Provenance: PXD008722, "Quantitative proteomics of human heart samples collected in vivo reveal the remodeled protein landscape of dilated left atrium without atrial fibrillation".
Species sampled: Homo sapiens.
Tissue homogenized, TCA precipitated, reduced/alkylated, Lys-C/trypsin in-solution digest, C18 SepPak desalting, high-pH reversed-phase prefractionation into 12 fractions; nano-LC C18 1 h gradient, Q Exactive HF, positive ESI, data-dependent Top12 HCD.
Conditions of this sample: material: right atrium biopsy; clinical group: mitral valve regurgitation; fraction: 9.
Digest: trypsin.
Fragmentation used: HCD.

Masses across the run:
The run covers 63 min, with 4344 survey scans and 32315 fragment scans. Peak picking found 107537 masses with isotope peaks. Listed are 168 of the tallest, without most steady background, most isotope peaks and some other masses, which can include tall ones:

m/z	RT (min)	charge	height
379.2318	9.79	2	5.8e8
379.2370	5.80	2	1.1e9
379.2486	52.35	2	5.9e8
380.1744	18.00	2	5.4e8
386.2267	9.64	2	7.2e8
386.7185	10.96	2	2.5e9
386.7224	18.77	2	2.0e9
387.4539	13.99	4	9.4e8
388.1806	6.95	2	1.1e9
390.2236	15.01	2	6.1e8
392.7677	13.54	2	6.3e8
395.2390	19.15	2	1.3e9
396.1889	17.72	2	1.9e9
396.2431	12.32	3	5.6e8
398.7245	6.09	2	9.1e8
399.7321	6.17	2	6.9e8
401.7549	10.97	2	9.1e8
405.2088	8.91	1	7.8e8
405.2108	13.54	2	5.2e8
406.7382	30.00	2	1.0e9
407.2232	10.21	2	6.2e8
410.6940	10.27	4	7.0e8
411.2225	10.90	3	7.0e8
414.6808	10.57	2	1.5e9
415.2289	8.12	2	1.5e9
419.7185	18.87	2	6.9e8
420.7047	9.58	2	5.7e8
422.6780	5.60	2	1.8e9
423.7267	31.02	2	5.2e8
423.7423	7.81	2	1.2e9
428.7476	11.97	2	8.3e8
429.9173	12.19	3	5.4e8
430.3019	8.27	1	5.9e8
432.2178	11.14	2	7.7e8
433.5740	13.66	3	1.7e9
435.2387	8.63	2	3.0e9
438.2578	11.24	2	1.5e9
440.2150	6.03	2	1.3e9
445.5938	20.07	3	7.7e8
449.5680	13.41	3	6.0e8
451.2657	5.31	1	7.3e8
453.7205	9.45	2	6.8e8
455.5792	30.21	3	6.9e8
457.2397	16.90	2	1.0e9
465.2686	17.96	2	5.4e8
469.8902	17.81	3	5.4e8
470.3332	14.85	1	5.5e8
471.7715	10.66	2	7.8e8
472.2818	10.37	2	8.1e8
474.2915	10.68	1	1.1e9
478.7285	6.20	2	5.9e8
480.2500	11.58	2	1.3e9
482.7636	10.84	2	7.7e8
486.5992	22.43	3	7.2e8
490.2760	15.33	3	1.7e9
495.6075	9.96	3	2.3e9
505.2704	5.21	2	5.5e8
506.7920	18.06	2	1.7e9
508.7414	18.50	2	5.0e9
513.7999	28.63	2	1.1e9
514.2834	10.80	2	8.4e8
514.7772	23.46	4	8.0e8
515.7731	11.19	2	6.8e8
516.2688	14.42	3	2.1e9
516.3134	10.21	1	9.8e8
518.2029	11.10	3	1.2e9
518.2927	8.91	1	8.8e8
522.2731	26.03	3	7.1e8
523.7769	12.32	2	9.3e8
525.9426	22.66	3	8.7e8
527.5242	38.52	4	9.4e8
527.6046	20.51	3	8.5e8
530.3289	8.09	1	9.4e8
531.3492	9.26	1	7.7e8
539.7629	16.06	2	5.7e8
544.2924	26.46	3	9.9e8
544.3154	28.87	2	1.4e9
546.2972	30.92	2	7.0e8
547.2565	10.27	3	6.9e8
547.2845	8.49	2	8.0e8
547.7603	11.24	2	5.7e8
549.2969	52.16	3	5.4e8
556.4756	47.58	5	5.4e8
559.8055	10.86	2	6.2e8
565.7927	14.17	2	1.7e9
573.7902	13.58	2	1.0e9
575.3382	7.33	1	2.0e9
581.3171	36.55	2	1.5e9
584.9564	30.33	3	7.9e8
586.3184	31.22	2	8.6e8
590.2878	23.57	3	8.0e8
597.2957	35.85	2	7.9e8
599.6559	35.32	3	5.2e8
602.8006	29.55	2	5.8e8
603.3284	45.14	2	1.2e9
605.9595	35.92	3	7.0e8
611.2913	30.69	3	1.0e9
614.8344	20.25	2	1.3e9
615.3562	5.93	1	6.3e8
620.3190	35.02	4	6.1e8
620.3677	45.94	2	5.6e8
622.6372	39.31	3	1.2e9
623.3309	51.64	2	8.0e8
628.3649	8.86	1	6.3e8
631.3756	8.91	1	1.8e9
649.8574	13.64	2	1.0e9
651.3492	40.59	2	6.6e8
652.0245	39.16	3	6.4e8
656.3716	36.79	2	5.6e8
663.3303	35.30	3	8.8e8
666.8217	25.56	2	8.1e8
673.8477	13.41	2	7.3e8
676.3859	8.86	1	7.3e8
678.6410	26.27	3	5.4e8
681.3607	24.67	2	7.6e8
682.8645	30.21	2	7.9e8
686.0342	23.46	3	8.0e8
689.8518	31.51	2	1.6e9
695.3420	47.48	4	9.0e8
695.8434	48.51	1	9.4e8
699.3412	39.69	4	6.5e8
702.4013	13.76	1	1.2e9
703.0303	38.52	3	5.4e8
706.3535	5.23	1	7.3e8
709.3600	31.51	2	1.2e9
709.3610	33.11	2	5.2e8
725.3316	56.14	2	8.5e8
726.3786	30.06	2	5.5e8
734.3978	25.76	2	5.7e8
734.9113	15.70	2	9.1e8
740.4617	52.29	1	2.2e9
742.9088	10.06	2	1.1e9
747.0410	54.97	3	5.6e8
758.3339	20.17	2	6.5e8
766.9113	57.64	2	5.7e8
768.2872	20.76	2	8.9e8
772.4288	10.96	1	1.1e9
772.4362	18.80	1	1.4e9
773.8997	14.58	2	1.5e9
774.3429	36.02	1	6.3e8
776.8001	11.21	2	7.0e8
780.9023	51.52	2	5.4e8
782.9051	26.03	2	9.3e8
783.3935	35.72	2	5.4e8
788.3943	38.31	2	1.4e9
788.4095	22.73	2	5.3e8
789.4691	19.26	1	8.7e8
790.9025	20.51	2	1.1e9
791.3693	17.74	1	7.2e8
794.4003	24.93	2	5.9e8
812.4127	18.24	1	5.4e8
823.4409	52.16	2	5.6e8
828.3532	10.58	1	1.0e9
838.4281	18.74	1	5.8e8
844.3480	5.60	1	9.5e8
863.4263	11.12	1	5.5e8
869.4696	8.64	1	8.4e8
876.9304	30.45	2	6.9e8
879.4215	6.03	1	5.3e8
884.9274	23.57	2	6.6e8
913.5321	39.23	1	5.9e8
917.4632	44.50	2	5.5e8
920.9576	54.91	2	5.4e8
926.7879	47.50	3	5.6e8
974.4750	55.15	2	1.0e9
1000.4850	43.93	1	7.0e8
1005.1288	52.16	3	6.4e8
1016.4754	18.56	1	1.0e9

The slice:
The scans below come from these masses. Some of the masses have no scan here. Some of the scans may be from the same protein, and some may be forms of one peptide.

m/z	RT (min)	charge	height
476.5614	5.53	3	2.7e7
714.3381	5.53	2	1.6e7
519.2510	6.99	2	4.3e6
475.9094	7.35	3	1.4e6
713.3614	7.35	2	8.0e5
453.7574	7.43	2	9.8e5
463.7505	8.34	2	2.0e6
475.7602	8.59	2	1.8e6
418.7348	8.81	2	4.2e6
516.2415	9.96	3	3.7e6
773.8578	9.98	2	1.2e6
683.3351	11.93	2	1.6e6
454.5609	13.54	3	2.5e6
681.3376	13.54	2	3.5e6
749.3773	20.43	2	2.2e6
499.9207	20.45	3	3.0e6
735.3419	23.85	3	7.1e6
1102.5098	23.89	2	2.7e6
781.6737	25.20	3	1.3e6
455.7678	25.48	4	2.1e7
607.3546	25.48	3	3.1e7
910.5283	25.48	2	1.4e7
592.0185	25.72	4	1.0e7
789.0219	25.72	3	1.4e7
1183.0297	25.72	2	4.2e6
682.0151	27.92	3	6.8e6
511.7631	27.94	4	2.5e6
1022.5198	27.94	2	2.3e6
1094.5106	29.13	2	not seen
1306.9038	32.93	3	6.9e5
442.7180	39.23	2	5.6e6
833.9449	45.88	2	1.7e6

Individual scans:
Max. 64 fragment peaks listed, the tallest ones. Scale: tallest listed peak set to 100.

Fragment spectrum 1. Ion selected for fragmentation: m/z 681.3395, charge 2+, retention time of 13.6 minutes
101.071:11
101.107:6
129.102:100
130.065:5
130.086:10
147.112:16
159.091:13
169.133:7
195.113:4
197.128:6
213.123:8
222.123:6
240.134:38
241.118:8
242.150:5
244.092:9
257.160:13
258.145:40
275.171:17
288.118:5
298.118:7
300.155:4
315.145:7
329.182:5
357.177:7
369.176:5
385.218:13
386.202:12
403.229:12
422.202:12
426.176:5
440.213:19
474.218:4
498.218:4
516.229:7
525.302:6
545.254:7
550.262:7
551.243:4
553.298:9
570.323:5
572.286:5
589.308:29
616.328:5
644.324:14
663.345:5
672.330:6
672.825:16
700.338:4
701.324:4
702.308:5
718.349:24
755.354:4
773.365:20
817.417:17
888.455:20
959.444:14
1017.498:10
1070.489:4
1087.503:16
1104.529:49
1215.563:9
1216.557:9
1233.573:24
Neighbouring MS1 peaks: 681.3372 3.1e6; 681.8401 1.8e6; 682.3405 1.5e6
Possible identities: {"KESEAVEWQQK": "99%"}
Fragment assignments: imm Q at 101.07, a(1) at 101.11, y(1)-H2O at 129.10, y(1)-NH3 at 130.09, y(1) at 147.11, imm W at 159.09, b(2)-H2O at 240.13, b(2)-NH3 at 241.12, y(2)-H2O at 257.16, b(2) at 258.15, y(2) at 275.17, int. SEA at 288.12, int. EAV at 300.16, int. WQ at 315.15, y(3)-H2O at 385.22, y(3)-NH3 at 386.20, y(3) at 403.23, b(4) at 474.22, b(5) at 545.25, y(4)-NH3 at 572.29, y(4) at 589.31, a(6) at 616.33, b(6) at 644.32, precursor-H2O^2+ at 672.33, precursor-NH3^2+ at 672.83, y(5)-H2O at 700.34, y(5)-NH3 at 701.32, y(5) at 718.35, b(7)-H2O at 755.35, b(7) at 773.37, y(6) at 817.42, y(7) at 888.46, b(8) at 959.44, y(8) at 1017.50, b(9) at 1087.50, y(9) at 1104.53, b(10) at 1215.56, b(10) 13C at 1216.56, y(10) at 1233.57

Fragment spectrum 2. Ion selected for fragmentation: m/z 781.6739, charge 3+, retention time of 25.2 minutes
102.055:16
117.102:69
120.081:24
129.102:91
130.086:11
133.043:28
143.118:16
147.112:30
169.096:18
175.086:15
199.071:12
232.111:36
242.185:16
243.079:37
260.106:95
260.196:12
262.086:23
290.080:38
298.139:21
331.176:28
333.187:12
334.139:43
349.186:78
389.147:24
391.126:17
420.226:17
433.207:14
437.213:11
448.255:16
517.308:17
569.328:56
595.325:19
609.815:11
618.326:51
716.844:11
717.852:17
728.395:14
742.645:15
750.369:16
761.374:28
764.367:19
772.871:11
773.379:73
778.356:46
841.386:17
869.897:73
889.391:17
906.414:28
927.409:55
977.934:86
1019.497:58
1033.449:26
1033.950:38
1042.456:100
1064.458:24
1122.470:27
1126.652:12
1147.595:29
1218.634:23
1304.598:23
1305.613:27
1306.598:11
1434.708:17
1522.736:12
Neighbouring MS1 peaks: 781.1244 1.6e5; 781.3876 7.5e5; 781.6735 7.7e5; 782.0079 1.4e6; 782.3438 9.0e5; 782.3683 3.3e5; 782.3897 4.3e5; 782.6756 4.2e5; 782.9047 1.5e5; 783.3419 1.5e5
Possible identities: {"VC[Carbamidomethyl]ETDGC[Carbamidomethyl]SSEAKLQC[Carbamidomethyl]PTC[Carbamidomethyl]IK": "99%"}
Fragment assignments: imm E at 102.06, y(1)-H2O at 129.10, y(1)-NH3 at 130.09, imm C(cam) at 133.04, y(1) at 147.11, a(2) at 232.11, y(2)-H2O at 242.19, b(2) at 260.11, y(2) at 260.20, int. TC[Carbamidomethyl] at 262.09, int. C[Carbamidomethyl]E at 290.08, b(3) at 389.15, int. C[Carbamidomethyl]ET at 391.13, y(3) at 420.23, y(10)^2+ at 609.82, y(5) at 618.33, y(12)^2+ at 717.85, y(13)^2+ at 761.37, y(6) at 778.36, y(14)^2+ at 841.39, y(15)^2+ at 869.90, y(7)-NH3 at 889.39, y(7) at 906.41, y(16)^2+ at 927.41, y(17)^2+ at 977.93, y(8) at 1019.50, y(18)-H2O^2+ at 1033.45, y(18)-NH3^2+ at 1033.95, y(18)^2+ at 1042.46, y(19)^2+ at 1122.47, y(9) at 1147.60, y(10) at 1218.63, y(12) at 1434.71

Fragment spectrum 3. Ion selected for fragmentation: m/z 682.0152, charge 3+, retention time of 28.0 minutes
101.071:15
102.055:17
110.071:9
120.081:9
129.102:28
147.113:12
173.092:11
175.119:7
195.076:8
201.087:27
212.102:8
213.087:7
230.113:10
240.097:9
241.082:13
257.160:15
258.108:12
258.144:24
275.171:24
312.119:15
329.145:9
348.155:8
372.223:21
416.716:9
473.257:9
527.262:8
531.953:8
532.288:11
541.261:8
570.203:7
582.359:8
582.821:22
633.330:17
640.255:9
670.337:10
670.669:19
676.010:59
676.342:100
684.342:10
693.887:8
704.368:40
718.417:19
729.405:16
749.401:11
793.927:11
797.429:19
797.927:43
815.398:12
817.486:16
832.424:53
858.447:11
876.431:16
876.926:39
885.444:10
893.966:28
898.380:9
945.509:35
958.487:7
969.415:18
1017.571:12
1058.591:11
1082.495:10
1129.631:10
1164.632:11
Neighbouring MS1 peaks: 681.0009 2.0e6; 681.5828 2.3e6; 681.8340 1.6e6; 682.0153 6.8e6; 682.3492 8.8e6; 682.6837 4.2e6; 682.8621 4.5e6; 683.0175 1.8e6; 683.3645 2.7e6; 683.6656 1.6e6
Possible identities: {"QEAEEAKEALLQASRDQK": "99%"}
Fragment assignments: a(1) at 101.07, imm E at 102.06, y(1)-H2O at 129.10, y(1) at 147.11, int. EA-CO at 173.09, int. EA at 201.09, a(2) at 230.11, b(2)-H2O at 240.10, b(2)-NH3 at 241.08, y(2)-H2O at 257.16, b(2) at 258.11, y(2)-NH3 at 258.14, y(2) at 275.17, b(3)-NH3 at 312.12, b(3) at 329.15, y(7)^2+ at 416.72, y(8)^2+ at 473.26, b(10)-H2O^2+ at 541.26, b(5)-NH3 at 570.20, y(5) at 633.33, b(6)-H2O at 640.26, precursor-H2O^3+ at 676.01, precursor-NH3^3+ at 676.34, y(12)^2+ at 693.89, y(6) at 704.37, y(13)^2+ at 729.41, y(14)^2+ at 793.93, y(7)-NH3 at 815.40, y(7) at 832.42, y(15)^2+ at 858.45, b(16)-H2O^2+ at 876.43, b(16)-NH3^2+ at 876.93, y(16)^2+ at 893.97, b(8)-NH3 at 898.38, y(8) at 945.51, y(17)^2+ at 958.49, b(9)-NH3 at 969.42, y(9) at 1058.59, b(10)-NH3 at 1082.50, y(10) at 1129.63

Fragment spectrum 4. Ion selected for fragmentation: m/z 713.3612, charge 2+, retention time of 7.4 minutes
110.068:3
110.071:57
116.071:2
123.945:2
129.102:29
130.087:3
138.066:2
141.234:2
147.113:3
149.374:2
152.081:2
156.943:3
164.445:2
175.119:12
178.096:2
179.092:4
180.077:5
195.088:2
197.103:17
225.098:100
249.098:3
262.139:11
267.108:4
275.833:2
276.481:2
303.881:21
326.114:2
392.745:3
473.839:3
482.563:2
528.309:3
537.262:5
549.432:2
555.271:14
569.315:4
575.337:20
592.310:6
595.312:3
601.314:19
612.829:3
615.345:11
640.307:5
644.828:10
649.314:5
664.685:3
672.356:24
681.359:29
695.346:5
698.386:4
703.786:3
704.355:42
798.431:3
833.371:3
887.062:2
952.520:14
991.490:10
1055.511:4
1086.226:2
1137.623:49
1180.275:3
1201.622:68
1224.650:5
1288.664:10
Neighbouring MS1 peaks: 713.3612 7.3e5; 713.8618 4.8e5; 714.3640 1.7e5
Possible identities: {"HSPLTQM[Oxidation]GPAKDK": "98%"}
Fragment assignments: imm H at 110.07, y(1)-H2O at 129.10, y(1)-NH3 at 130.09, y(1) at 147.11, a(2) at 197.10, b(2) at 225.10, y(2) at 262.14, y(11)-CH4SO^2+ at 569.32, y(11)-H2O^2+ at 592.31, y(11)^2+ at 601.31, y(12)-CH4SO^2+ at 612.83, y(6) at 615.35, b(12)^2+ at 640.31, y(12)^2+ at 644.83, precursor-CH4SO^2+ at 681.36, y(7)-CH4SO at 698.39, precursor-H2O^2+ at 704.36, y(9) at 991.49, y(11)-CH4SO at 1137.62, y(11) at 1201.62, y(12)-CH4SO at 1224.65, y(12) at 1288.66

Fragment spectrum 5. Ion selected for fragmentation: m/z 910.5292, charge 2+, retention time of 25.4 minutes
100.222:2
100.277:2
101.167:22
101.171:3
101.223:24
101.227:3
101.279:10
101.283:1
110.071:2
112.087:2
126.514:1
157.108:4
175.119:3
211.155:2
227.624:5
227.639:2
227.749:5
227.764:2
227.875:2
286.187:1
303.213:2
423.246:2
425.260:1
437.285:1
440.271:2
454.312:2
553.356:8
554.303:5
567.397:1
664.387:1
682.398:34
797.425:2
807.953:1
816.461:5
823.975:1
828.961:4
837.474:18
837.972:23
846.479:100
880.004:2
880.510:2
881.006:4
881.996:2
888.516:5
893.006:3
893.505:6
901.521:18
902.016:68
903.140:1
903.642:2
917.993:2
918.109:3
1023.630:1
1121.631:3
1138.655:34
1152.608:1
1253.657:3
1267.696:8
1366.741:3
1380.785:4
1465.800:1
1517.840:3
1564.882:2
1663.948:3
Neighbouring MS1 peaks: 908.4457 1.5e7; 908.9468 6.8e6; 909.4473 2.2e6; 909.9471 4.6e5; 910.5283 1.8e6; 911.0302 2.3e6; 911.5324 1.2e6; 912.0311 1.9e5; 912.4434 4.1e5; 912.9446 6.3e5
Possible identities: {"RVVVITQNIDELHRK": "99%"}
Fragment assignments: imm H at 110.07, imm R-NH3 at 112.09, y(2)-NH3 at 286.19, y(2) at 303.21, y(3)-NH3 at 423.25, b(4)-NH3 at 437.29, y(3) at 440.27, b(4) at 454.31, y(4) at 553.36, b(5) at 567.40, y(5)-H2O at 664.39, y(5) at 682.40, y(6) at 797.43, b(14)-NH3^2+ at 828.96, b(14)^2+ at 837.47, b(14)^2+ 13C at 837.97, precursor-H2O^2+ at 901.52, precursor-NH3^2+ at 902.02, b(9) at 1023.63, b(10)-NH3 at 1121.63, b(10) at 1138.66, y(9) at 1152.61, y(10) at 1253.66, b(11) at 1267.70, y(11) at 1366.74, b(12) at 1380.79, y(12) at 1465.80, b(13) at 1517.84, y(13) at 1564.88, y(14) at 1663.95

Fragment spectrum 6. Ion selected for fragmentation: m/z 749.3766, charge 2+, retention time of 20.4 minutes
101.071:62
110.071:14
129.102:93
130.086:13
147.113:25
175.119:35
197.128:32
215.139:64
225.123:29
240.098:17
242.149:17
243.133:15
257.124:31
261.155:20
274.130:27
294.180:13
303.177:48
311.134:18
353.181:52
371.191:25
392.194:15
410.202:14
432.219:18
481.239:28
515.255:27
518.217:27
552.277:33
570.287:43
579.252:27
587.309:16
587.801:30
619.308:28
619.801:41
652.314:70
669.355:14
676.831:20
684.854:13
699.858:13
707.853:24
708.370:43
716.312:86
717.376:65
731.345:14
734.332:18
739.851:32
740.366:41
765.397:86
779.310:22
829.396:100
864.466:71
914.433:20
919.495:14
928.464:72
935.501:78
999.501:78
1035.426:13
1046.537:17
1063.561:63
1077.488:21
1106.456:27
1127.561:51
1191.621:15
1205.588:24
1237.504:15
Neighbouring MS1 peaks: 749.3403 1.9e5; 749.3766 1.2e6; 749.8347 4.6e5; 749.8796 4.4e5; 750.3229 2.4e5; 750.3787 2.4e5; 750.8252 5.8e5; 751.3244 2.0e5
Possible identities: {"ELQQAVLHM[Oxidation]EQR": "99%"}
Fragment assignments: imm Q at 101.07, imm H at 110.07, y(1) at 175.12, a(2) at 215.14, b(2)-H2O at 225.12, int. LQ at 242.15, b(2) at 243.13, int. QQ at 257.12, y(2) at 303.18, b(3)-H2O at 353.18, b(3) at 371.19, y(3) at 432.22, b(4)-H2O at 481.24, y(4)-CH4SO at 515.26, b(5)-H2O at 552.28, b(5) at 570.29, y(4) at 579.25, y(10)-H2O^2+ at 619.31, y(10)-NH3^2+ at 619.80, y(5)-CH4SO at 652.31, b(6) at 669.36, y(11)^2+ at 684.85, y(5) at 716.31, precursor-CH4SO^2+ at 717.38, precursor-H2O^2+ at 740.37, y(6)-CH4SO at 765.40, y(6) at 829.40, y(7)-CH4SO at 864.47, b(8) at 919.50, y(7) at 928.46, y(8)-CH4SO at 935.50, y(8) at 999.50, y(9)-CH4SO at 1063.56, y(9) at 1127.56, y(10)-CH4SO at 1191.62

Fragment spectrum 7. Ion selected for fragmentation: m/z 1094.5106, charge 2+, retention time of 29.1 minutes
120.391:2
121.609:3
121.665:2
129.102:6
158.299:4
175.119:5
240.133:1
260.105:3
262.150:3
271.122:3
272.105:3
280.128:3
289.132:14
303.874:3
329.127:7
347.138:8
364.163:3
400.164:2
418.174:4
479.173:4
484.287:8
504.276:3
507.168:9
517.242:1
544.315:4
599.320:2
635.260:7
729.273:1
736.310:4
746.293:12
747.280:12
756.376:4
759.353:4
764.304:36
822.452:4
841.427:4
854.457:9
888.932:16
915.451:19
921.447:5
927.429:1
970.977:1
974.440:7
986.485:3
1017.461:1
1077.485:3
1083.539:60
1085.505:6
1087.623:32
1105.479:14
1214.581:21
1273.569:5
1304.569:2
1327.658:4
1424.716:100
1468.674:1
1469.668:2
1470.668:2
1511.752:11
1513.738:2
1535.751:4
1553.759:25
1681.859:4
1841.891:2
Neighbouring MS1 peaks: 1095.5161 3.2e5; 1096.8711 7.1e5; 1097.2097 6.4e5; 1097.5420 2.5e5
Possible identities: {"C[Carbamidomethyl]SVC[Carbamidomethyl]KEPIMPAPGQEETVR": "99%"}
Fragment assignments: y(1) at 175.12, int. VC[Carbamidomethyl] at 260.11, int. C[Carbamidomethyl]K at 289.13, b(3)-H2O at 329.13, b(3) at 347.14, int. C[Carbamidomethyl]KE-H2O at 400.16, int. C[Carbamidomethyl]KE at 418.17, a(4) at 479.17, y(4) at 504.28, b(4) at 507.17, int. VC[Carbamidomethyl]KE at 517.24, b(5) at 635.26, a(6) at 736.31, b(6)-H2O at 746.29, b(6)-NH3 at 747.28, b(6) at 764.30, y(15)^2+ at 841.43, y(8) at 915.45, y(16)^2+ at 921.45, y(17)^2+ at 970.98, b(8) at 974.44, y(9) at 986.49, a(9) at 1077.49, y(10) at 1083.54, precursor-H2O^2+ at 1085.51, b(9) at 1105.48, y(11) at 1214.58, b(11) at 1273.57, y(12) at 1327.66, y(13) at 1424.72, y(14)-H2O at 1535.75, y(14) at 1553.76, y(15) at 1681.86, y(16) at 1841.89

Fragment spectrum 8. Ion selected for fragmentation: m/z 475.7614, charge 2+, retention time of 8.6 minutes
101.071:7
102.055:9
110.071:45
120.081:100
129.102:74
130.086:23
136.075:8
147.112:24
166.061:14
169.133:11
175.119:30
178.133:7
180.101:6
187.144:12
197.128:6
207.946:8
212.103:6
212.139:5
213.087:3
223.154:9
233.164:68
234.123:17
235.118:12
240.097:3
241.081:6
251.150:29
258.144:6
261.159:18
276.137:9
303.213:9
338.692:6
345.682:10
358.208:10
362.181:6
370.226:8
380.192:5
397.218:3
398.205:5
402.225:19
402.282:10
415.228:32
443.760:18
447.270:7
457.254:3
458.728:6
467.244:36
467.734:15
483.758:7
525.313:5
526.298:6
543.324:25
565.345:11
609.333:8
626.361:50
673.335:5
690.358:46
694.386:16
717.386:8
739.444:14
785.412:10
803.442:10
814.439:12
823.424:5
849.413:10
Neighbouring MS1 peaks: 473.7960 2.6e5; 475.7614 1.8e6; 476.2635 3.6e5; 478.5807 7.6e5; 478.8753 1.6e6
Possible identities: {"FLM[Oxidation]KGPNK": "99%"}
Fragment assignments: imm F at 120.08, y(1)-H2O at 129.10, y(1)-NH3 at 130.09, y(1) at 147.11, int. PN at 212.10, a(2) at 233.16, b(2) at 261.16, int. M[Oxidation]K at 276.14, b(6)^2+ at 345.68, y(3) at 358.21, y(7)-CH4SO^2+ at 370.23, y(4)-H2O at 397.22, y(4)-NH3 at 398.21, y(7)^2+ at 402.23, y(4) at 415.23, precursor-CH4SO^2+ at 443.76, precursor-NH3^2+ at 467.24, y(5)-NH3 at 526.30, y(5) at 543.32, y(6)-CH4SO at 626.36, b(6)-NH3 at 673.34, b(6) at 690.36, y(7)-CH4SO at 739.44, y(7) at 803.44

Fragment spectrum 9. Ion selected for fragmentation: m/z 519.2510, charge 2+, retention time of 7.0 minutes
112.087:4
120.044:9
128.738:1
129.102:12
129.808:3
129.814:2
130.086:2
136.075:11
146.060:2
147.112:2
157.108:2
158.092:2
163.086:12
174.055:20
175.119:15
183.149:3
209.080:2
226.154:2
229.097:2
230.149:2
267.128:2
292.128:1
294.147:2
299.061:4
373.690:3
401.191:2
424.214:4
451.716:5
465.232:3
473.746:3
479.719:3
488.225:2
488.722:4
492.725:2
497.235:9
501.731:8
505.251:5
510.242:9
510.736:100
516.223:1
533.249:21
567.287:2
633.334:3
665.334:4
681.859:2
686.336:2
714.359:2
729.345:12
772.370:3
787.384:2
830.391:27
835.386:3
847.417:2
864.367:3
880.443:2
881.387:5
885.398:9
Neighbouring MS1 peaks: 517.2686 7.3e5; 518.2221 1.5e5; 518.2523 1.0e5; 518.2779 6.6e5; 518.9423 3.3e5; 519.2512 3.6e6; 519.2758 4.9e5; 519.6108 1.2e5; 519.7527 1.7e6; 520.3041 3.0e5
Possible identities: {"W[Trp->Kynurenin]TGRPTC[Carbamidomethyl]R": "90%"}
Fragment assignments: imm R-NH3 at 112.09, y(1)-H2O at 157.11, y(1)-NH3 at 158.09, a(1) at 163.09, y(1) at 175.12, y(4)^2+ at 267.13, b(2) at 292.13, y(6)^2+ at 373.69, y(7)^2+ at 424.21, b(4)-NH3 at 488.23, b(4) at 505.25, precursor-H2O^2+ at 510.24, precursor-NH3^2+ at 510.74, y(4)-NH3 at 516.22, y(4) at 533.25, y(6)-NH3 at 729.35, y(7)-NH3 at 830.39, y(7) at 847.42

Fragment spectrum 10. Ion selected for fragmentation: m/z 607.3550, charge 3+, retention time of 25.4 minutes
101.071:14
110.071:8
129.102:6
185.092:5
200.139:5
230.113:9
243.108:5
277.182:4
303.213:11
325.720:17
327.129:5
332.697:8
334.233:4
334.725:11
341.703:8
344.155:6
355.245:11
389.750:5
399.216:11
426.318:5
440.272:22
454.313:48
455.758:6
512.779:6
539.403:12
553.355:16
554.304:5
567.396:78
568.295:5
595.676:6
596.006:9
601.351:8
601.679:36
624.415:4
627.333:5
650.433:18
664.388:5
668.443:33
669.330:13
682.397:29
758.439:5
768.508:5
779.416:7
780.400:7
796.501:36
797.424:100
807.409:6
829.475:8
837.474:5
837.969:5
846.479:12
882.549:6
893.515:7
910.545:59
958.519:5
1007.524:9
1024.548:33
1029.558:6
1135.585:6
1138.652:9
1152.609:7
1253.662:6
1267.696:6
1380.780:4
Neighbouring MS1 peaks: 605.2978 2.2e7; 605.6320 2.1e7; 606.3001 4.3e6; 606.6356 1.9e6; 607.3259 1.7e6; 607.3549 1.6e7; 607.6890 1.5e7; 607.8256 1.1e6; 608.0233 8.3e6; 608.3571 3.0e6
The same neutral mass as scan 5, at another charge and at about the same time. Recurring here: that scan's b(14)^2+, y(2), y(3), y(4), y(5), y(6), y(9) and y(10).
Possible identities: {"RVVVITQNIDELHRK": "99%"}
Fragment assignments: imm Q at 101.07, imm H at 110.07, y(1)-H2O at 129.10, int. TQ at 230.11, int. QN at 243.11, y(4)^2+ at 277.18, y(2) at 303.21, b(6)-H2O^2+ at 325.72, y(5)-H2O^2+ at 332.70, b(6)^2+ at 334.73, y(5)^2+ at 341.70, int. TQN at 344.16, b(3) at 355.25, b(7)-H2O^2+ at 389.75, y(6)^2+ at 399.22, a(4) at 426.32, y(3) at 440.27, b(4) at 454.31, y(7)^2+ at 455.76, y(8)^2+ at 512.78, a(5) at 539.40, y(4) at 553.36, b(5) at 567.40, y(9)-NH3^2+ at 568.30, precursor-H2O^3+ at 601.35, precursor-NH3^3+ at 601.68, y(10)^2+ at 627.33, b(6)-H2O at 650.43, y(5)-H2O at 664.39, b(6) at 668.44, y(5) at 682.40, a(7) at 768.51, y(6)-H2O at 779.42, y(6)-NH3 at 780.40, b(7) at 796.50, y(6) at 797.42, b(14)^2+ at 837.47, b(14)^2+ 13C at 837.97, a(8) at 882.55, b(8)-NH3 at 893.52, b(8) at 910.55, y(8)-NH3 at 1007.52, y(8) at 1024.55, y(9)-NH3 at 1135.59, b(10) at 1138.65, y(9) at 1152.61, y(10) at 1253.66, b(11) at 1267.70, b(12) at 1380.78

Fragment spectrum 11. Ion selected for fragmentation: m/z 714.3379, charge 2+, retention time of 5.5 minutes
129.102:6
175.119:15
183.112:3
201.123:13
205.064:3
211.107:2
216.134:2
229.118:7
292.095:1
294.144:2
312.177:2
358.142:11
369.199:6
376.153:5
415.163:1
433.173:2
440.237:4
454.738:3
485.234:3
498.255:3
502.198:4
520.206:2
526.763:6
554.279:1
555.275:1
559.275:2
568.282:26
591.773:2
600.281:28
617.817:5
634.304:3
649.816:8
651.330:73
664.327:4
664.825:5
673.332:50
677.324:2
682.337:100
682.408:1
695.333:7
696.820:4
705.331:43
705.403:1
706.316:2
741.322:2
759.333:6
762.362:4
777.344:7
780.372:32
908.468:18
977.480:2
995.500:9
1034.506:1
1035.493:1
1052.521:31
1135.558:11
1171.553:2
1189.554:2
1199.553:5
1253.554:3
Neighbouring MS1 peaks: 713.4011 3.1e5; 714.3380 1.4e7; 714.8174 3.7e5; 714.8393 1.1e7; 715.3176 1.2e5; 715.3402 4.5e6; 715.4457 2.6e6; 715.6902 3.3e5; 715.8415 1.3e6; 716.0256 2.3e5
Possible identities: {"EVM[Oxidation]GSKEPNAGHR": "99%"}
Fragment assignments: y(1) at 175.12, a(2) at 201.12, int. M[Oxidation]G at 205.06, b(2)-H2O at 211.11, int. SK at 216.13, b(2) at 229.12, int. M[Oxidation]GS at 292.10, y(2) at 312.18, b(3)-H2O at 358.14, y(3) at 369.20, b(3) at 376.15, b(4)-H2O at 415.16, b(4) at 433.17, y(4) at 440.24, y(8)^2+ at 454.74, y(9)^2+ at 498.26, b(5)-H2O at 502.20, b(5) at 520.21, y(10)^2+ at 526.76, y(5) at 554.28, y(11)-CH4SO^2+ at 568.28, y(11)-NH3^2+ at 591.77, y(11)^2+ at 600.28, y(12)-CH4SO^2+ at 617.82, y(6)-NH3 at 634.30, y(12)^2+ at 649.82, y(6) at 651.33, precursor-CH4SO^2+ at 682.34, precursor-H2O^2+ at 705.33, b(7)-H2O at 759.33, y(7)-H2O at 762.36, b(7) at 777.34, y(7) at 780.37, y(8) at 908.47, y(9)-H2O at 977.48, y(9) at 995.50, y(10)-H2O at 1034.51, y(10)-NH3 at 1035.49, y(10) at 1052.52, y(11)-CH4SO at 1135.56, b(12)-CH4SO at 1189.55, y(11) at 1199.55, b(12) at 1253.55

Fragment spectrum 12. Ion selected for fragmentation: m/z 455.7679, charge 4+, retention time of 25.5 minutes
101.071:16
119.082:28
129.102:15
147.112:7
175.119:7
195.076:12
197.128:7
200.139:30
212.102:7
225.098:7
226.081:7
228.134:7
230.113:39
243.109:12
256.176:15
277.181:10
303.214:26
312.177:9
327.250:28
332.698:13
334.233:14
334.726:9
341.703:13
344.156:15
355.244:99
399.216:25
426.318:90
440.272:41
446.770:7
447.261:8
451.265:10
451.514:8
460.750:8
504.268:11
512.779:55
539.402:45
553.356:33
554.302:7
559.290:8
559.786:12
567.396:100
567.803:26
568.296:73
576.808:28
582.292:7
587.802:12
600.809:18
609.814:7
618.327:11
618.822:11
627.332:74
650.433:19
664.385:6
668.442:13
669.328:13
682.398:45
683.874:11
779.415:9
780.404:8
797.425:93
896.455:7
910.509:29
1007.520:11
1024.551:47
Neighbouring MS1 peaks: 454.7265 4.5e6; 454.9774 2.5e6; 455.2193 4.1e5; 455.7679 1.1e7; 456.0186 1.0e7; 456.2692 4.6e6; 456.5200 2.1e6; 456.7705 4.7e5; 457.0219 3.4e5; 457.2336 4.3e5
Same neutral mass as scan 10, at another charge and at about the same time. Shared peaks include scan 10's y(4)^2+, y(5), y(5)^2+, y(6), y(6)^2+, y(8), y(8)^2+ and y(10)^2+.
Possible identities: {"RVVVITQNIDELHRK": "99%"}
Fragment assignments: imm Q at 101.07, y(1)-H2O at 129.10, y(1) at 147.11, int. NI-CO at 200.14, int. TQ-H2O at 212.10, int. NI at 228.13, int. TQ at 230.11, int. QN at 243.11, b(2) at 256.18, y(4)^2+ at 277.18, y(2) at 303.21, a(3) at 327.25, y(5)-H2O^2+ at 332.70, b(6)^2+ at 334.73, y(5)^2+ at 341.70, int. TQN at 344.16, b(3) at 355.24, y(6)^2+ at 399.22, y(3) at 440.27, b(8)-H2O^2+ at 446.77, b(8)-NH3^2+ at 447.26, precursor-H2O^4+ at 451.27, precursor-NH3^4+ at 451.51, y(8)-NH3^2+ at 504.27, y(8)^2+ at 512.78, a(5) at 539.40, y(4) at 553.36, b(5) at 567.40, y(9)-H2O^2+ at 567.80, y(9)-NH3^2+ at 568.30, y(9)^2+ at 576.81, y(10)-H2O^2+ at 618.33, y(10)-NH3^2+ at 618.82, y(10)^2+ at 627.33, b(6)-H2O at 650.43, y(5)-H2O at 664.39, b(6) at 668.44, y(5) at 682.40, y(11)^2+ at 683.87, y(6)-H2O at 779.42, y(6)-NH3 at 780.40, y(6) at 797.43, y(7) at 910.51, y(8)-NH3 at 1007.52, y(8) at 1024.55

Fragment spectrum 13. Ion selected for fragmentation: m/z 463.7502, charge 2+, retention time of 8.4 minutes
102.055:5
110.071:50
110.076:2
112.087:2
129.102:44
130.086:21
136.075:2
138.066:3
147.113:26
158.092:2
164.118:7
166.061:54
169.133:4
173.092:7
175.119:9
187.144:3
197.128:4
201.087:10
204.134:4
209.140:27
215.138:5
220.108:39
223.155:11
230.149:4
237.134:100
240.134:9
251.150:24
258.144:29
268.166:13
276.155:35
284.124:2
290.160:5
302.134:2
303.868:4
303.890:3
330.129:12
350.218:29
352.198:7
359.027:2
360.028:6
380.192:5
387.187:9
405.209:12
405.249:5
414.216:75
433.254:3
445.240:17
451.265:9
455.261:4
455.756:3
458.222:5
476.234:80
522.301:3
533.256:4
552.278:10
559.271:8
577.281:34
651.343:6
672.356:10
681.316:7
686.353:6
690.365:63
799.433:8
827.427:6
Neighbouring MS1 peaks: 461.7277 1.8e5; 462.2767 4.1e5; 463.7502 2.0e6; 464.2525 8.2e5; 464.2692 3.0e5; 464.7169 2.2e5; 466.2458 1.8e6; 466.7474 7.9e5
Possible identities: {"HVITAEEK": "55%", "VHITAEEK": "45%"}
The order of two neighbouring residues is in doubt.
Fragment assignments, taking the likeliest candidate: imm E at 102.06, imm H at 110.07, y(1)-H2O at 129.10, y(1)-NH3 at 130.09, y(1) at 147.11, int. TA at 173.09, int. IT-CO at 187.14, int. IT-H2O at 197.13, int. AE at 201.09, a(2) at 209.14, int. IT at 215.14, b(2) at 237.13, y(2)-H2O at 258.14, y(2) at 276.16, int. TAE-H2O at 284.12, int. TAE at 302.13, int. AEE at 330.13, b(3) at 350.22, y(3)-H2O at 387.19, b(4)-H2O at 433.25, b(4) at 451.27, y(4)-H2O at 458.22, y(4) at 476.23, b(5) at 522.30, y(5)-H2O at 559.27, y(5) at 577.28, b(6) at 651.34, y(6)-H2O at 672.36, y(6) at 690.37

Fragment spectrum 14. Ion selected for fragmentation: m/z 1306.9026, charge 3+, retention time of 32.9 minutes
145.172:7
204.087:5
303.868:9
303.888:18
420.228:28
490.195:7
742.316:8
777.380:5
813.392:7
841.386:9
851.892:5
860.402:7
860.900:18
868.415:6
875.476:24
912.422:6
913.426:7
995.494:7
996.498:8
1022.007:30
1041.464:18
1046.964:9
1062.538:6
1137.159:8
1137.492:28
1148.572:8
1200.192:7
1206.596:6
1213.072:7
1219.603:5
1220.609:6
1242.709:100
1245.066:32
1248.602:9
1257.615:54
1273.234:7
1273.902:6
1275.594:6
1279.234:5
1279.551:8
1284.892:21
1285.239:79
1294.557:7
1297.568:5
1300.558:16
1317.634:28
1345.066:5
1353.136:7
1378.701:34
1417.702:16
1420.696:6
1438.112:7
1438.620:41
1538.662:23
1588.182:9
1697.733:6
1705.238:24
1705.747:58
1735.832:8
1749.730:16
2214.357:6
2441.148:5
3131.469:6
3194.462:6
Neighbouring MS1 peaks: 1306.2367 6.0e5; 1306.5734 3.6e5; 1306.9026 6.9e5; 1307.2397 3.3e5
Possible identities: {"TAM[Oxidation]STPHVAEPAENEQDEQDEN[Deamidated]GAEASADLRADAMAK as its M+2 isotope": "70%", "TAM[Oxidation]STPHVAEPAENEQDEQ[Deamidated]DENGAEASADLRADAMAK as its M+2 isotope": "10%", "TAM[Oxidation]STPHVAEPAEN[Deamidated]EQDEQDENGAEASADLRADAMAK as its M+2 isotope": "5%", "other": "15%"}
Fragment assignments, taking the likeliest candidate: y(4) at 420.23, b(5)-H2O at 490.20, b(7) at 742.32, a(8) at 813.39, b(8) at 841.39, y(17)-H2O^2+ at 851.89, y(17)^2+ at 860.90, y(8) at 875.48, b(9) at 912.42, b(9) 13C at 913.43, b(10) at 1041.46, y(20)^2+ at 1046.96, y(11) at 1148.57, y(12) at 1219.60, y(12) 13C at 1220.61, precursor-CH4SO^3+ at 1284.89, precursor-NH3^3+ at 1300.56, y(27)^2+ at 1438.62, y(29)^2+ at 1538.66, y(30)^2+ at 1588.18, y(32)^2+ at 1705.24, y(32)^2+ 13C at 1705.75

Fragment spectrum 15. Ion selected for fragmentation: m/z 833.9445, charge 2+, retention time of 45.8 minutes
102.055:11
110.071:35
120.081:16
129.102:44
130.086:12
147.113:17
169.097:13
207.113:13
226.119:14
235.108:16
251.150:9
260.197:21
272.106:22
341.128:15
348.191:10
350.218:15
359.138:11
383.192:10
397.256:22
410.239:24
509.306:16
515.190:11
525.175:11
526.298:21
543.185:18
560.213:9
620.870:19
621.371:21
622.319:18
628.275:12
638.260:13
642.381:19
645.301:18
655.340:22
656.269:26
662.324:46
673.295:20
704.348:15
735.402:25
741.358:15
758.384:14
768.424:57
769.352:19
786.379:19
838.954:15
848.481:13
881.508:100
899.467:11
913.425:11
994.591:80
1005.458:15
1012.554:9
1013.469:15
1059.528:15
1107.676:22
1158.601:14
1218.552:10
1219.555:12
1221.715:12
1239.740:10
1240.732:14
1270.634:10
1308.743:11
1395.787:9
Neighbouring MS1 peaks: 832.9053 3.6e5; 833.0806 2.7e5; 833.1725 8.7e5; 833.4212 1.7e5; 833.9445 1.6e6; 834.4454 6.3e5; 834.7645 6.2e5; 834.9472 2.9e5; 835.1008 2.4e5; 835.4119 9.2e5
Possible identities: {"C[Pyro-carbamidomethyl]KSSNLIILEEHLK": "75%", "other": "25%"}
Fragment assignments: imm E at 102.06, imm H at 110.07, y(1)-H2O at 129.10, y(1)-NH3 at 130.09, y(1) at 147.11, int. HL at 251.15, y(2) at 260.20, b(2) at 272.11, b(3)-H2O at 341.13, b(3) at 359.14, y(3) at 397.26, y(4) at 526.30, b(5)-NH3 at 543.19, b(5) at 560.21, a(6) at 645.30, y(5) at 655.34, b(6)-NH3 at 656.27, b(6) at 673.30, b(12)^2+ at 704.35, a(7) at 758.38, y(6) at 768.42, b(7)-NH3 at 769.35, b(7) at 786.38, y(7) at 881.51, b(8) at 899.47, y(8) at 994.59, b(9) at 1012.55, y(9) at 1107.68, y(10) at 1221.72, b(11) at 1270.63, y(11) at 1308.74, y(12) at 1395.79

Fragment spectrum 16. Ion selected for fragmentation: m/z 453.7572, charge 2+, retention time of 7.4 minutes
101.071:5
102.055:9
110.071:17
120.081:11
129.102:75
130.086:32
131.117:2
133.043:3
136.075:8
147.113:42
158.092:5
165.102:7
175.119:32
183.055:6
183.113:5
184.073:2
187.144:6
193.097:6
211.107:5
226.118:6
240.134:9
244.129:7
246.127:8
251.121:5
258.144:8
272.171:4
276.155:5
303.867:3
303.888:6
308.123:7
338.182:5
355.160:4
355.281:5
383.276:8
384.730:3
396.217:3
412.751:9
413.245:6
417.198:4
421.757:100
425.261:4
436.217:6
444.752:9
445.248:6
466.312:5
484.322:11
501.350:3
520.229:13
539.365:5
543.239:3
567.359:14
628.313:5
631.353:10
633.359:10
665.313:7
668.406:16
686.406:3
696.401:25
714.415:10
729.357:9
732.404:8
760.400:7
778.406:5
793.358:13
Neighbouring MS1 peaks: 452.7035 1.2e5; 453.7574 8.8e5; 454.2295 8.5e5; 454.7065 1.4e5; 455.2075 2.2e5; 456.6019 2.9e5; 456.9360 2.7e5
Possible identities: {"RLITM[Oxidation]EK": "95%"}
Fragment assignments: imm E at 102.06, y(1)-H2O at 129.10, y(1)-NH3 at 130.09, y(1) at 147.11, y(2)-H2O at 258.14, y(2) at 276.16, a(3) at 355.28, b(3) at 383.28, precursor-CH4SO^2+ at 421.76, precursor-H2O^2+ at 444.75, precursor-NH3^2+ at 445.25, b(4)-H2O at 466.31, b(4) at 484.32, b(5)-CH4SO at 567.36, b(5) at 631.35, y(6)-CH4SO at 686.41, b(6)-CH4SO at 696.40, a(6) at 732.40, b(6) at 760.40

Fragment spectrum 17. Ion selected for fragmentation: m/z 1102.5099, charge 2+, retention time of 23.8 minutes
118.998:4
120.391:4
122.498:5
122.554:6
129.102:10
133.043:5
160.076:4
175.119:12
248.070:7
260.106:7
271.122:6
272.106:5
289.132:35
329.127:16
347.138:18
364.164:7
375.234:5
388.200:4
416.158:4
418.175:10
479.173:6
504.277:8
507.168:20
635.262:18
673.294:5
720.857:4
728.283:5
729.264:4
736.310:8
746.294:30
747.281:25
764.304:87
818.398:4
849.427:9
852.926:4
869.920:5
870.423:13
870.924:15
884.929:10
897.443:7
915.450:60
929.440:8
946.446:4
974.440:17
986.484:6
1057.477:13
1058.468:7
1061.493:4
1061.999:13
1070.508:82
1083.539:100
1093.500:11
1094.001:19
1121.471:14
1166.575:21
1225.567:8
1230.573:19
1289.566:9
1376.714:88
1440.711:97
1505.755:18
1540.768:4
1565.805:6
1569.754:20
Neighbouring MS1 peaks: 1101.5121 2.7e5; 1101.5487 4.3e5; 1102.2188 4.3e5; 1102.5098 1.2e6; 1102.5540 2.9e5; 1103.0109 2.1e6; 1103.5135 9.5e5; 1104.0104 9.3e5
Relative to scan 7, this peptide measures about 16.00 Da heavier. Shared peaks include that scan's b(5), b(6), b(8), y(1), y(4), y(8), y(9) and y(10). Shifted by that mass: scan 7's b(9) to 1121.47, b(11) to 1289.57, y(11) to 1230.57, y(13) to 1440.71, y(14) to 1569.75.
Possible identities: {"C[Carbamidomethyl]SVC[Carbamidomethyl]KEPIM[Oxidation]PAPGQEETVR": "99%"}
Fragment assignments: a(1) at 133.04, y(1) at 175.12, b(2) at 248.07, int. VC[Carbamidomethyl] at 260.11, int. C[Carbamidomethyl]K at 289.13, b(3)-H2O at 329.13, b(3) at 347.14, y(3) at 375.23, int. VC[Carbamidomethyl]K at 388.20, int. C[Carbamidomethyl]KE at 418.18, a(4) at 479.17, y(4) at 504.28, b(4) at 507.17, b(5) at 635.26, y(13)^2+ at 720.86, a(6) at 736.31, b(6)-H2O at 746.29, b(6)-NH3 at 747.28, b(6) at 764.30, y(7) at 818.40, y(15)^2+ at 849.43, y(8)-H2O at 897.44, y(8) at 915.45, y(16)^2+ at 929.44, a(8) at 946.45, b(8) at 974.44, y(9) at 986.48, b(9)-CH4SO at 1057.48, precursor-CH4SO^2+ at 1070.51, y(10) at 1083.54, precursor-H2O^2+ at 1093.50, precursor-NH3^2+ at 1094.00, b(9) at 1121.47, y(11)-CH4SO at 1166.58, b(11)-CH4SO at 1225.57, y(11) at 1230.57, b(11) at 1289.57, y(13)-CH4SO at 1376.71, y(13) at 1440.71, y(14)-CH4SO at 1505.76, y(14) at 1569.75

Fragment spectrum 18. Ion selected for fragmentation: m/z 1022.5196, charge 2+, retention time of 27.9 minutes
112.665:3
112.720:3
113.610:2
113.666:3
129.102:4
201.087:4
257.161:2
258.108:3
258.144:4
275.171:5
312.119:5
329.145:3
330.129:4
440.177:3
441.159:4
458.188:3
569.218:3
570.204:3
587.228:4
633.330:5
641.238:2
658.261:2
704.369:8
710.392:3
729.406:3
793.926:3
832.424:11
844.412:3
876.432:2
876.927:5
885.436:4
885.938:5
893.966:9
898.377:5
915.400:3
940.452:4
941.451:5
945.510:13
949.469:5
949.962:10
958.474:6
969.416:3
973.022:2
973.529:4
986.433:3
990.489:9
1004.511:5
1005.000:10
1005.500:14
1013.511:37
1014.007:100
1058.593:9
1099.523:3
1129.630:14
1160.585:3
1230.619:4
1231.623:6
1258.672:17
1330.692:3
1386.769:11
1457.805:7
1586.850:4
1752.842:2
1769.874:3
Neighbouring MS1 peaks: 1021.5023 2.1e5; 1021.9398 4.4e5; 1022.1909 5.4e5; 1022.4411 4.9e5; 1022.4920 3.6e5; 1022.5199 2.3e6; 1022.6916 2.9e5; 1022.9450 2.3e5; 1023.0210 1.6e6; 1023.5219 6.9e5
Same neutral mass as scan 3, in a different charge state and at about the same time. The peaks in common include scan 3's y(6), y(7), y(8), y(9), y(10), y(13)^2+, y(14)^2+ and y(16)^2+.
Possible identities: {"QEAEEAKEALLQASRDQK": "99%"}
Fragment assignments: y(1)-H2O at 129.10, int. EA at 201.09, y(2)-H2O at 257.16, b(2) at 258.11, y(2)-NH3 at 258.14, y(2) at 275.17, b(3)-NH3 at 312.12, b(3) at 329.15, int. EAE at 330.13, b(4)-H2O at 440.18, b(4)-NH3 at 441.16, b(4) at 458.19, b(5)-H2O at 569.22, b(5)-NH3 at 570.20, b(5) at 587.23, y(5) at 633.33, b(6)-NH3 at 641.24, b(6) at 658.26, y(6) at 704.37, y(13)^2+ at 729.41, y(14)^2+ at 793.93, y(7) at 832.42, b(16)-H2O^2+ at 876.43, b(16)-NH3^2+ at 876.93, b(16)^2+ at 885.44, b(16)^2+ 13C at 885.94, y(16)^2+ at 893.97, b(8)-NH3 at 898.38, b(8) at 915.40, b(17)-H2O^2+ at 940.45, y(8) at 945.51, b(17)^2+ at 949.47, b(9)-NH3 at 969.42, b(9) at 986.43, precursor-H2O^2+ at 1013.51, precursor-NH3^2+ at 1014.01, y(9) at 1058.59, b(10) at 1099.52, y(10) at 1129.63, y(11) at 1258.67, y(12) at 1386.77, y(13) at 1457.81, y(14) at 1586.85, b(16)-NH3 at 1752.84, b(16) at 1769.87

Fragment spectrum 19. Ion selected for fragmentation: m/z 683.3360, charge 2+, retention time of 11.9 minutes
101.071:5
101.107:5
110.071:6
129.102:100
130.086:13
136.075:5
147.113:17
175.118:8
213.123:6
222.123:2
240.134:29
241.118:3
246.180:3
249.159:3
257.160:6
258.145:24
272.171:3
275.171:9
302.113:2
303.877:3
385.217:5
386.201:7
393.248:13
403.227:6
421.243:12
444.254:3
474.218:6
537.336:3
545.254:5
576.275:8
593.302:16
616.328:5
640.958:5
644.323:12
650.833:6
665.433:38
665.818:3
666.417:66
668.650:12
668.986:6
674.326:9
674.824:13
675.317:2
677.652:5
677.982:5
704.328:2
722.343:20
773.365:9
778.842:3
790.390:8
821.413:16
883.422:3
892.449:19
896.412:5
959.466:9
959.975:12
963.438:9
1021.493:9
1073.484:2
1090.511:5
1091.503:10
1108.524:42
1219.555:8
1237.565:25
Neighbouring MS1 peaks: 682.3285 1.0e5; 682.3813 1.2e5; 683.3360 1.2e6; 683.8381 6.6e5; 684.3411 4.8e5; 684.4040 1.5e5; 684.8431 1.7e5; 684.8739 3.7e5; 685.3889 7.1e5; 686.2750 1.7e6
Relative to scan 1, the neutral mass is about 3.99 Da heavier. Shared peaks include scan 1's b(2), b(4), b(5), b(6), b(7), y(1), y(2) and y(3). Moved by the same mass: scan 1's b(8) to 963.44, b(9) to 1091.50, b(10) to 1219.56, y(4) to 593.30, y(5) to 722.34.
Possible identities: {"KESEAVEW[Trp->Kynurenin]QQK": "90%"}
Fragment assignments: imm Q at 101.07, a(1) at 101.11, y(1)-H2O at 129.10, y(1)-NH3 at 130.09, y(1) at 147.11, b(2)-H2O at 240.13, b(2)-NH3 at 241.12, y(2)-H2O at 257.16, b(2) at 258.15, y(2) at 275.17, y(3)-H2O at 385.22, y(3)-NH3 at 386.20, y(3) at 403.23, b(4) at 474.22, b(5) at 545.25, y(4)-NH3 at 576.28, y(4) at 593.30, a(6) at 616.33, b(6) at 644.32, precursor-H2O^2+ at 674.33, precursor-NH3^2+ at 674.82, y(5)-H2O at 704.33, y(5) at 722.34, b(7) at 773.37, y(6) at 821.41, y(7) at 892.45, b(8) at 963.44, y(8) at 1021.49, b(9)-H2O at 1073.48, y(9)-H2O at 1090.51, b(9) at 1091.50, y(9) at 1108.52, b(10) at 1219.56, y(10) at 1237.57

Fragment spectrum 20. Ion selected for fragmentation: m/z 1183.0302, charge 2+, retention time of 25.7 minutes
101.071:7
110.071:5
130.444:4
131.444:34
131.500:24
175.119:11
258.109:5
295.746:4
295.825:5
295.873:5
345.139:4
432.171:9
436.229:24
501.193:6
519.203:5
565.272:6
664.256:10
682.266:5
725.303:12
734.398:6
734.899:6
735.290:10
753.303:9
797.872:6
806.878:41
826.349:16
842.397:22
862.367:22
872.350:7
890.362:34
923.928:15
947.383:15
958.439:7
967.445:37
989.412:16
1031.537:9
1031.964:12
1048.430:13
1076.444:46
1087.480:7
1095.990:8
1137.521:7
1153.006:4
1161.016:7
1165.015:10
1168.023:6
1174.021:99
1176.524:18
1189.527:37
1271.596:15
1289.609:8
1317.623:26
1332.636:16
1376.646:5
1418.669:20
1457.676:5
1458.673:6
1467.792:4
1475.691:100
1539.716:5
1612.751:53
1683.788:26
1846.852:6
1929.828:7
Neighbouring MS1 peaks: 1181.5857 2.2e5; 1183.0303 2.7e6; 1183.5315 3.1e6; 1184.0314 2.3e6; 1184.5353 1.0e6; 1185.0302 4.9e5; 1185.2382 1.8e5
Possible identities: {"SSQESYAHGTKLSYTC[Carbamidomethyl]EGGFR": "99%"}
Fragment assignments: imm Q at 101.07, imm H at 110.07, y(1) at 175.12, int. QE at 258.11, int. SQE at 345.14, b(4) at 432.17, y(4) at 436.23, b(5)-H2O at 501.19, b(5) at 519.20, y(5) at 565.27, b(6)-H2O at 664.26, b(6) at 682.27, y(6) at 725.30, b(7)-H2O at 735.29, b(7) at 753.30, y(14)-H2O^2+ at 797.87, y(14)^2+ at 806.88, y(7) at 826.35, y(15)^2+ at 842.40, a(8) at 862.37, b(8)-H2O at 872.35, b(8) at 890.36, y(16)^2+ at 923.93, b(9) at 947.38, y(17)-H2O^2+ at 958.44, y(17)^2+ at 967.45, y(8) at 989.41, y(18)^2+ at 1031.96, b(10) at 1048.43, y(9) at 1076.44, precursor-H2O^2+ at 1174.02, b(11) at 1176.52, y(10) at 1189.53, b(12)-H2O at 1271.60, b(12) at 1289.61, y(11) at 1317.62, b(13) at 1376.65, y(12) at 1418.67, y(13)-H2O at 1457.68, y(13)-NH3 at 1458.67, y(13) at 1475.69, b(14) at 1539.72, y(14) at 1612.75, y(15) at 1683.79, y(16) at 1846.85, b(17) at 1929.83

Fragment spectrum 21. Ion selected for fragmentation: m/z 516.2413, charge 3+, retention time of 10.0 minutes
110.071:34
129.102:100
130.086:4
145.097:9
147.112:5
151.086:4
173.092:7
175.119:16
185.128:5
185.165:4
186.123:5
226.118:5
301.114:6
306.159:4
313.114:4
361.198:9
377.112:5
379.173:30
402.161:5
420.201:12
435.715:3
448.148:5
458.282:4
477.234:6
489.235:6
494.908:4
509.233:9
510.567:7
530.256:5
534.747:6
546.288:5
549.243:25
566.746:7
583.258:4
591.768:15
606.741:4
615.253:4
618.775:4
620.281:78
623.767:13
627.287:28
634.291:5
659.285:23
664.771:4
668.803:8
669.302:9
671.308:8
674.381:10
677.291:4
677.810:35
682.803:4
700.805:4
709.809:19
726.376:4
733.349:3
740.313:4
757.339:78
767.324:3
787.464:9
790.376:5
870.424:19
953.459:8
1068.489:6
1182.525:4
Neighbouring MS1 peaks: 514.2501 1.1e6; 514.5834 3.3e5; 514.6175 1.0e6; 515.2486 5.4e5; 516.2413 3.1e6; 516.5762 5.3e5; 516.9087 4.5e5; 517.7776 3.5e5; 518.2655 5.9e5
Possible identities: {"KTANDM[Oxidation]IHAENMR": "99%"}
Fragment assignments: imm H at 110.07, int. TA-CO at 145.10, int. TA at 173.09, y(1) at 175.12, int. AND at 301.11, y(2) at 306.16, int. NDM[Oxidation] at 377.11, y(6)^2+ at 379.17, int. TAND at 402.16, y(3) at 420.20, y(7)^2+ at 435.72, int. ANDM[Oxidation] at 448.15, y(8)-CH4SO^2+ at 477.23, precursor-CH4SO^3+ at 494.91, y(8)^2+ at 509.23, precursor-NH3^3+ at 510.57, b(5) at 530.26, y(9)-CH4SO^2+ at 534.75, y(4) at 549.24, y(9)^2+ at 566.75, y(10)-CH4SO^2+ at 591.77, y(10)-NH3^2+ at 615.25, y(5) at 620.28, y(10)^2+ at 623.77, y(11)-CH4SO^2+ at 627.29, y(11)^2+ at 659.29, b(6) at 677.29, y(12)-CH4SO^2+ at 677.81, y(12)-H2O^2+ at 700.81, y(12)^2+ at 709.81, b(7)-CH4SO at 726.38, y(6)-NH3 at 740.31, y(6) at 757.34, b(7) at 790.38, y(7) at 870.42, y(8)-CH4SO at 953.46, y(9)-CH4SO at 1068.49, y(10)-CH4SO at 1182.53

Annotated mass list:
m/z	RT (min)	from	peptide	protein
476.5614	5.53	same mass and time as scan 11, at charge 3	EVM[Oxidation]GSKEPNAGHR	SIRT5
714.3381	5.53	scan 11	EVM[Oxidation]GSKEPNAGHR	SIRT5
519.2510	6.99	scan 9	W[Trp->Kynurenin]TGRPTC[Carbamidomethyl]R	CFH
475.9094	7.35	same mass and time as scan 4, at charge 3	HSPLTQM[Oxidation]GPAKDK	MRPS28
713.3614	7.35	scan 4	HSPLTQM[Oxidation]GPAKDK	MRPS28
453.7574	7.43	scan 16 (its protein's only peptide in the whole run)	RLITM[Oxidation]EK	TRMT11 (rests on one peptide)
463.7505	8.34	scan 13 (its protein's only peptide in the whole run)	HVITAEEK (uncertain)	CDON, if the peptide is right (rests on one peptide)
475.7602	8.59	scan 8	FLM[Oxidation]KGPNK	CFH
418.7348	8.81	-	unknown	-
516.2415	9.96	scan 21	KTANDM[Oxidation]IHAENMR	MSN
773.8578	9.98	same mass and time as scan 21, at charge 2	KTANDM[Oxidation]IHAENMR	MSN
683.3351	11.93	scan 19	KESEAVEW[Trp->Kynurenin]QQK	MSN
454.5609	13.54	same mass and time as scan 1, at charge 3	KESEAVEWQQK	MSN
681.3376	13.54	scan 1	KESEAVEWQQK	MSN
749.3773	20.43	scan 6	ELQQAVLHM[Oxidation]EQR	NUCB1
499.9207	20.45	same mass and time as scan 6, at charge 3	ELQQAVLHM[Oxidation]EQR	NUCB1
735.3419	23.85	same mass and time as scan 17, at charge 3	C[Carbamidomethyl]SVC[Carbamidomethyl]KEPIM[Oxidation]PAPGQEETVR	LPP
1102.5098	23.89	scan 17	C[Carbamidomethyl]SVC[Carbamidomethyl]KEPIM[Oxidation]PAPGQEETVR	LPP
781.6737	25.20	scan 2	VC[Carbamidomethyl]ETDGC[Carbamidomethyl]SSEAKLQC[Carbamidomethyl]PTC[Carbamidomethyl]IK	METAP1
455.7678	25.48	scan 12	RVVVITQNIDELHRK	SIRT5
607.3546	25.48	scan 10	RVVVITQNIDELHRK	SIRT5
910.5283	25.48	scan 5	RVVVITQNIDELHRK	SIRT5
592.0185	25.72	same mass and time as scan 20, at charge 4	SSQESYAHGTKLSYTC[Carbamidomethyl]EGGFR	CFH
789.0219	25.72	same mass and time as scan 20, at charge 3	SSQESYAHGTKLSYTC[Carbamidomethyl]EGGFR	CFH
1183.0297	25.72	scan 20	SSQESYAHGTKLSYTC[Carbamidomethyl]EGGFR	CFH
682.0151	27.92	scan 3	QEAEEAKEALLQASRDQK	MSN
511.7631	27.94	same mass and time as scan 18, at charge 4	QEAEEAKEALLQASRDQK	MSN
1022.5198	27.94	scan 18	QEAEEAKEALLQASRDQK	MSN
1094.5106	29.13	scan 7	C[Carbamidomethyl]SVC[Carbamidomethyl]KEPIMPAPGQEETVR	LPP
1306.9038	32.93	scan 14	TAM[Oxidation]STPHVAEPAENEQDEQDEN[Deamidated]GAEASADLRADAMAK as its M+2 isotope (uncertain)	MSN
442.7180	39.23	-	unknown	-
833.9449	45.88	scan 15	C[Pyro-carbamidomethyl]KSSNLIILEEHLK (uncertain)	CFH, if the peptide is right

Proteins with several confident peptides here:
- Scans 1, 3, 14, 18, 19 and 21: 4 peptides of Moesin (MSN, P26038). These scans cover residues 394-411, 438-448, 465-501 and 538-550 of its 577 residues.
- Scans 5, 10, 11 and 12: 2 peptides of NAD-dependent protein deacylase sirtuin-5, mitochondrial (SIRT5, Q9NXA8). These scans cover residues 107-119 and 134-148 of its 310 residues.
- Scans 8, 9 and 20: 3 peptides of Complement factor H (CFH, P08603). These scans cover residues 663-670, 886-906 and 1037-1044 of its 1231 residues. Scan 15 may belong here too.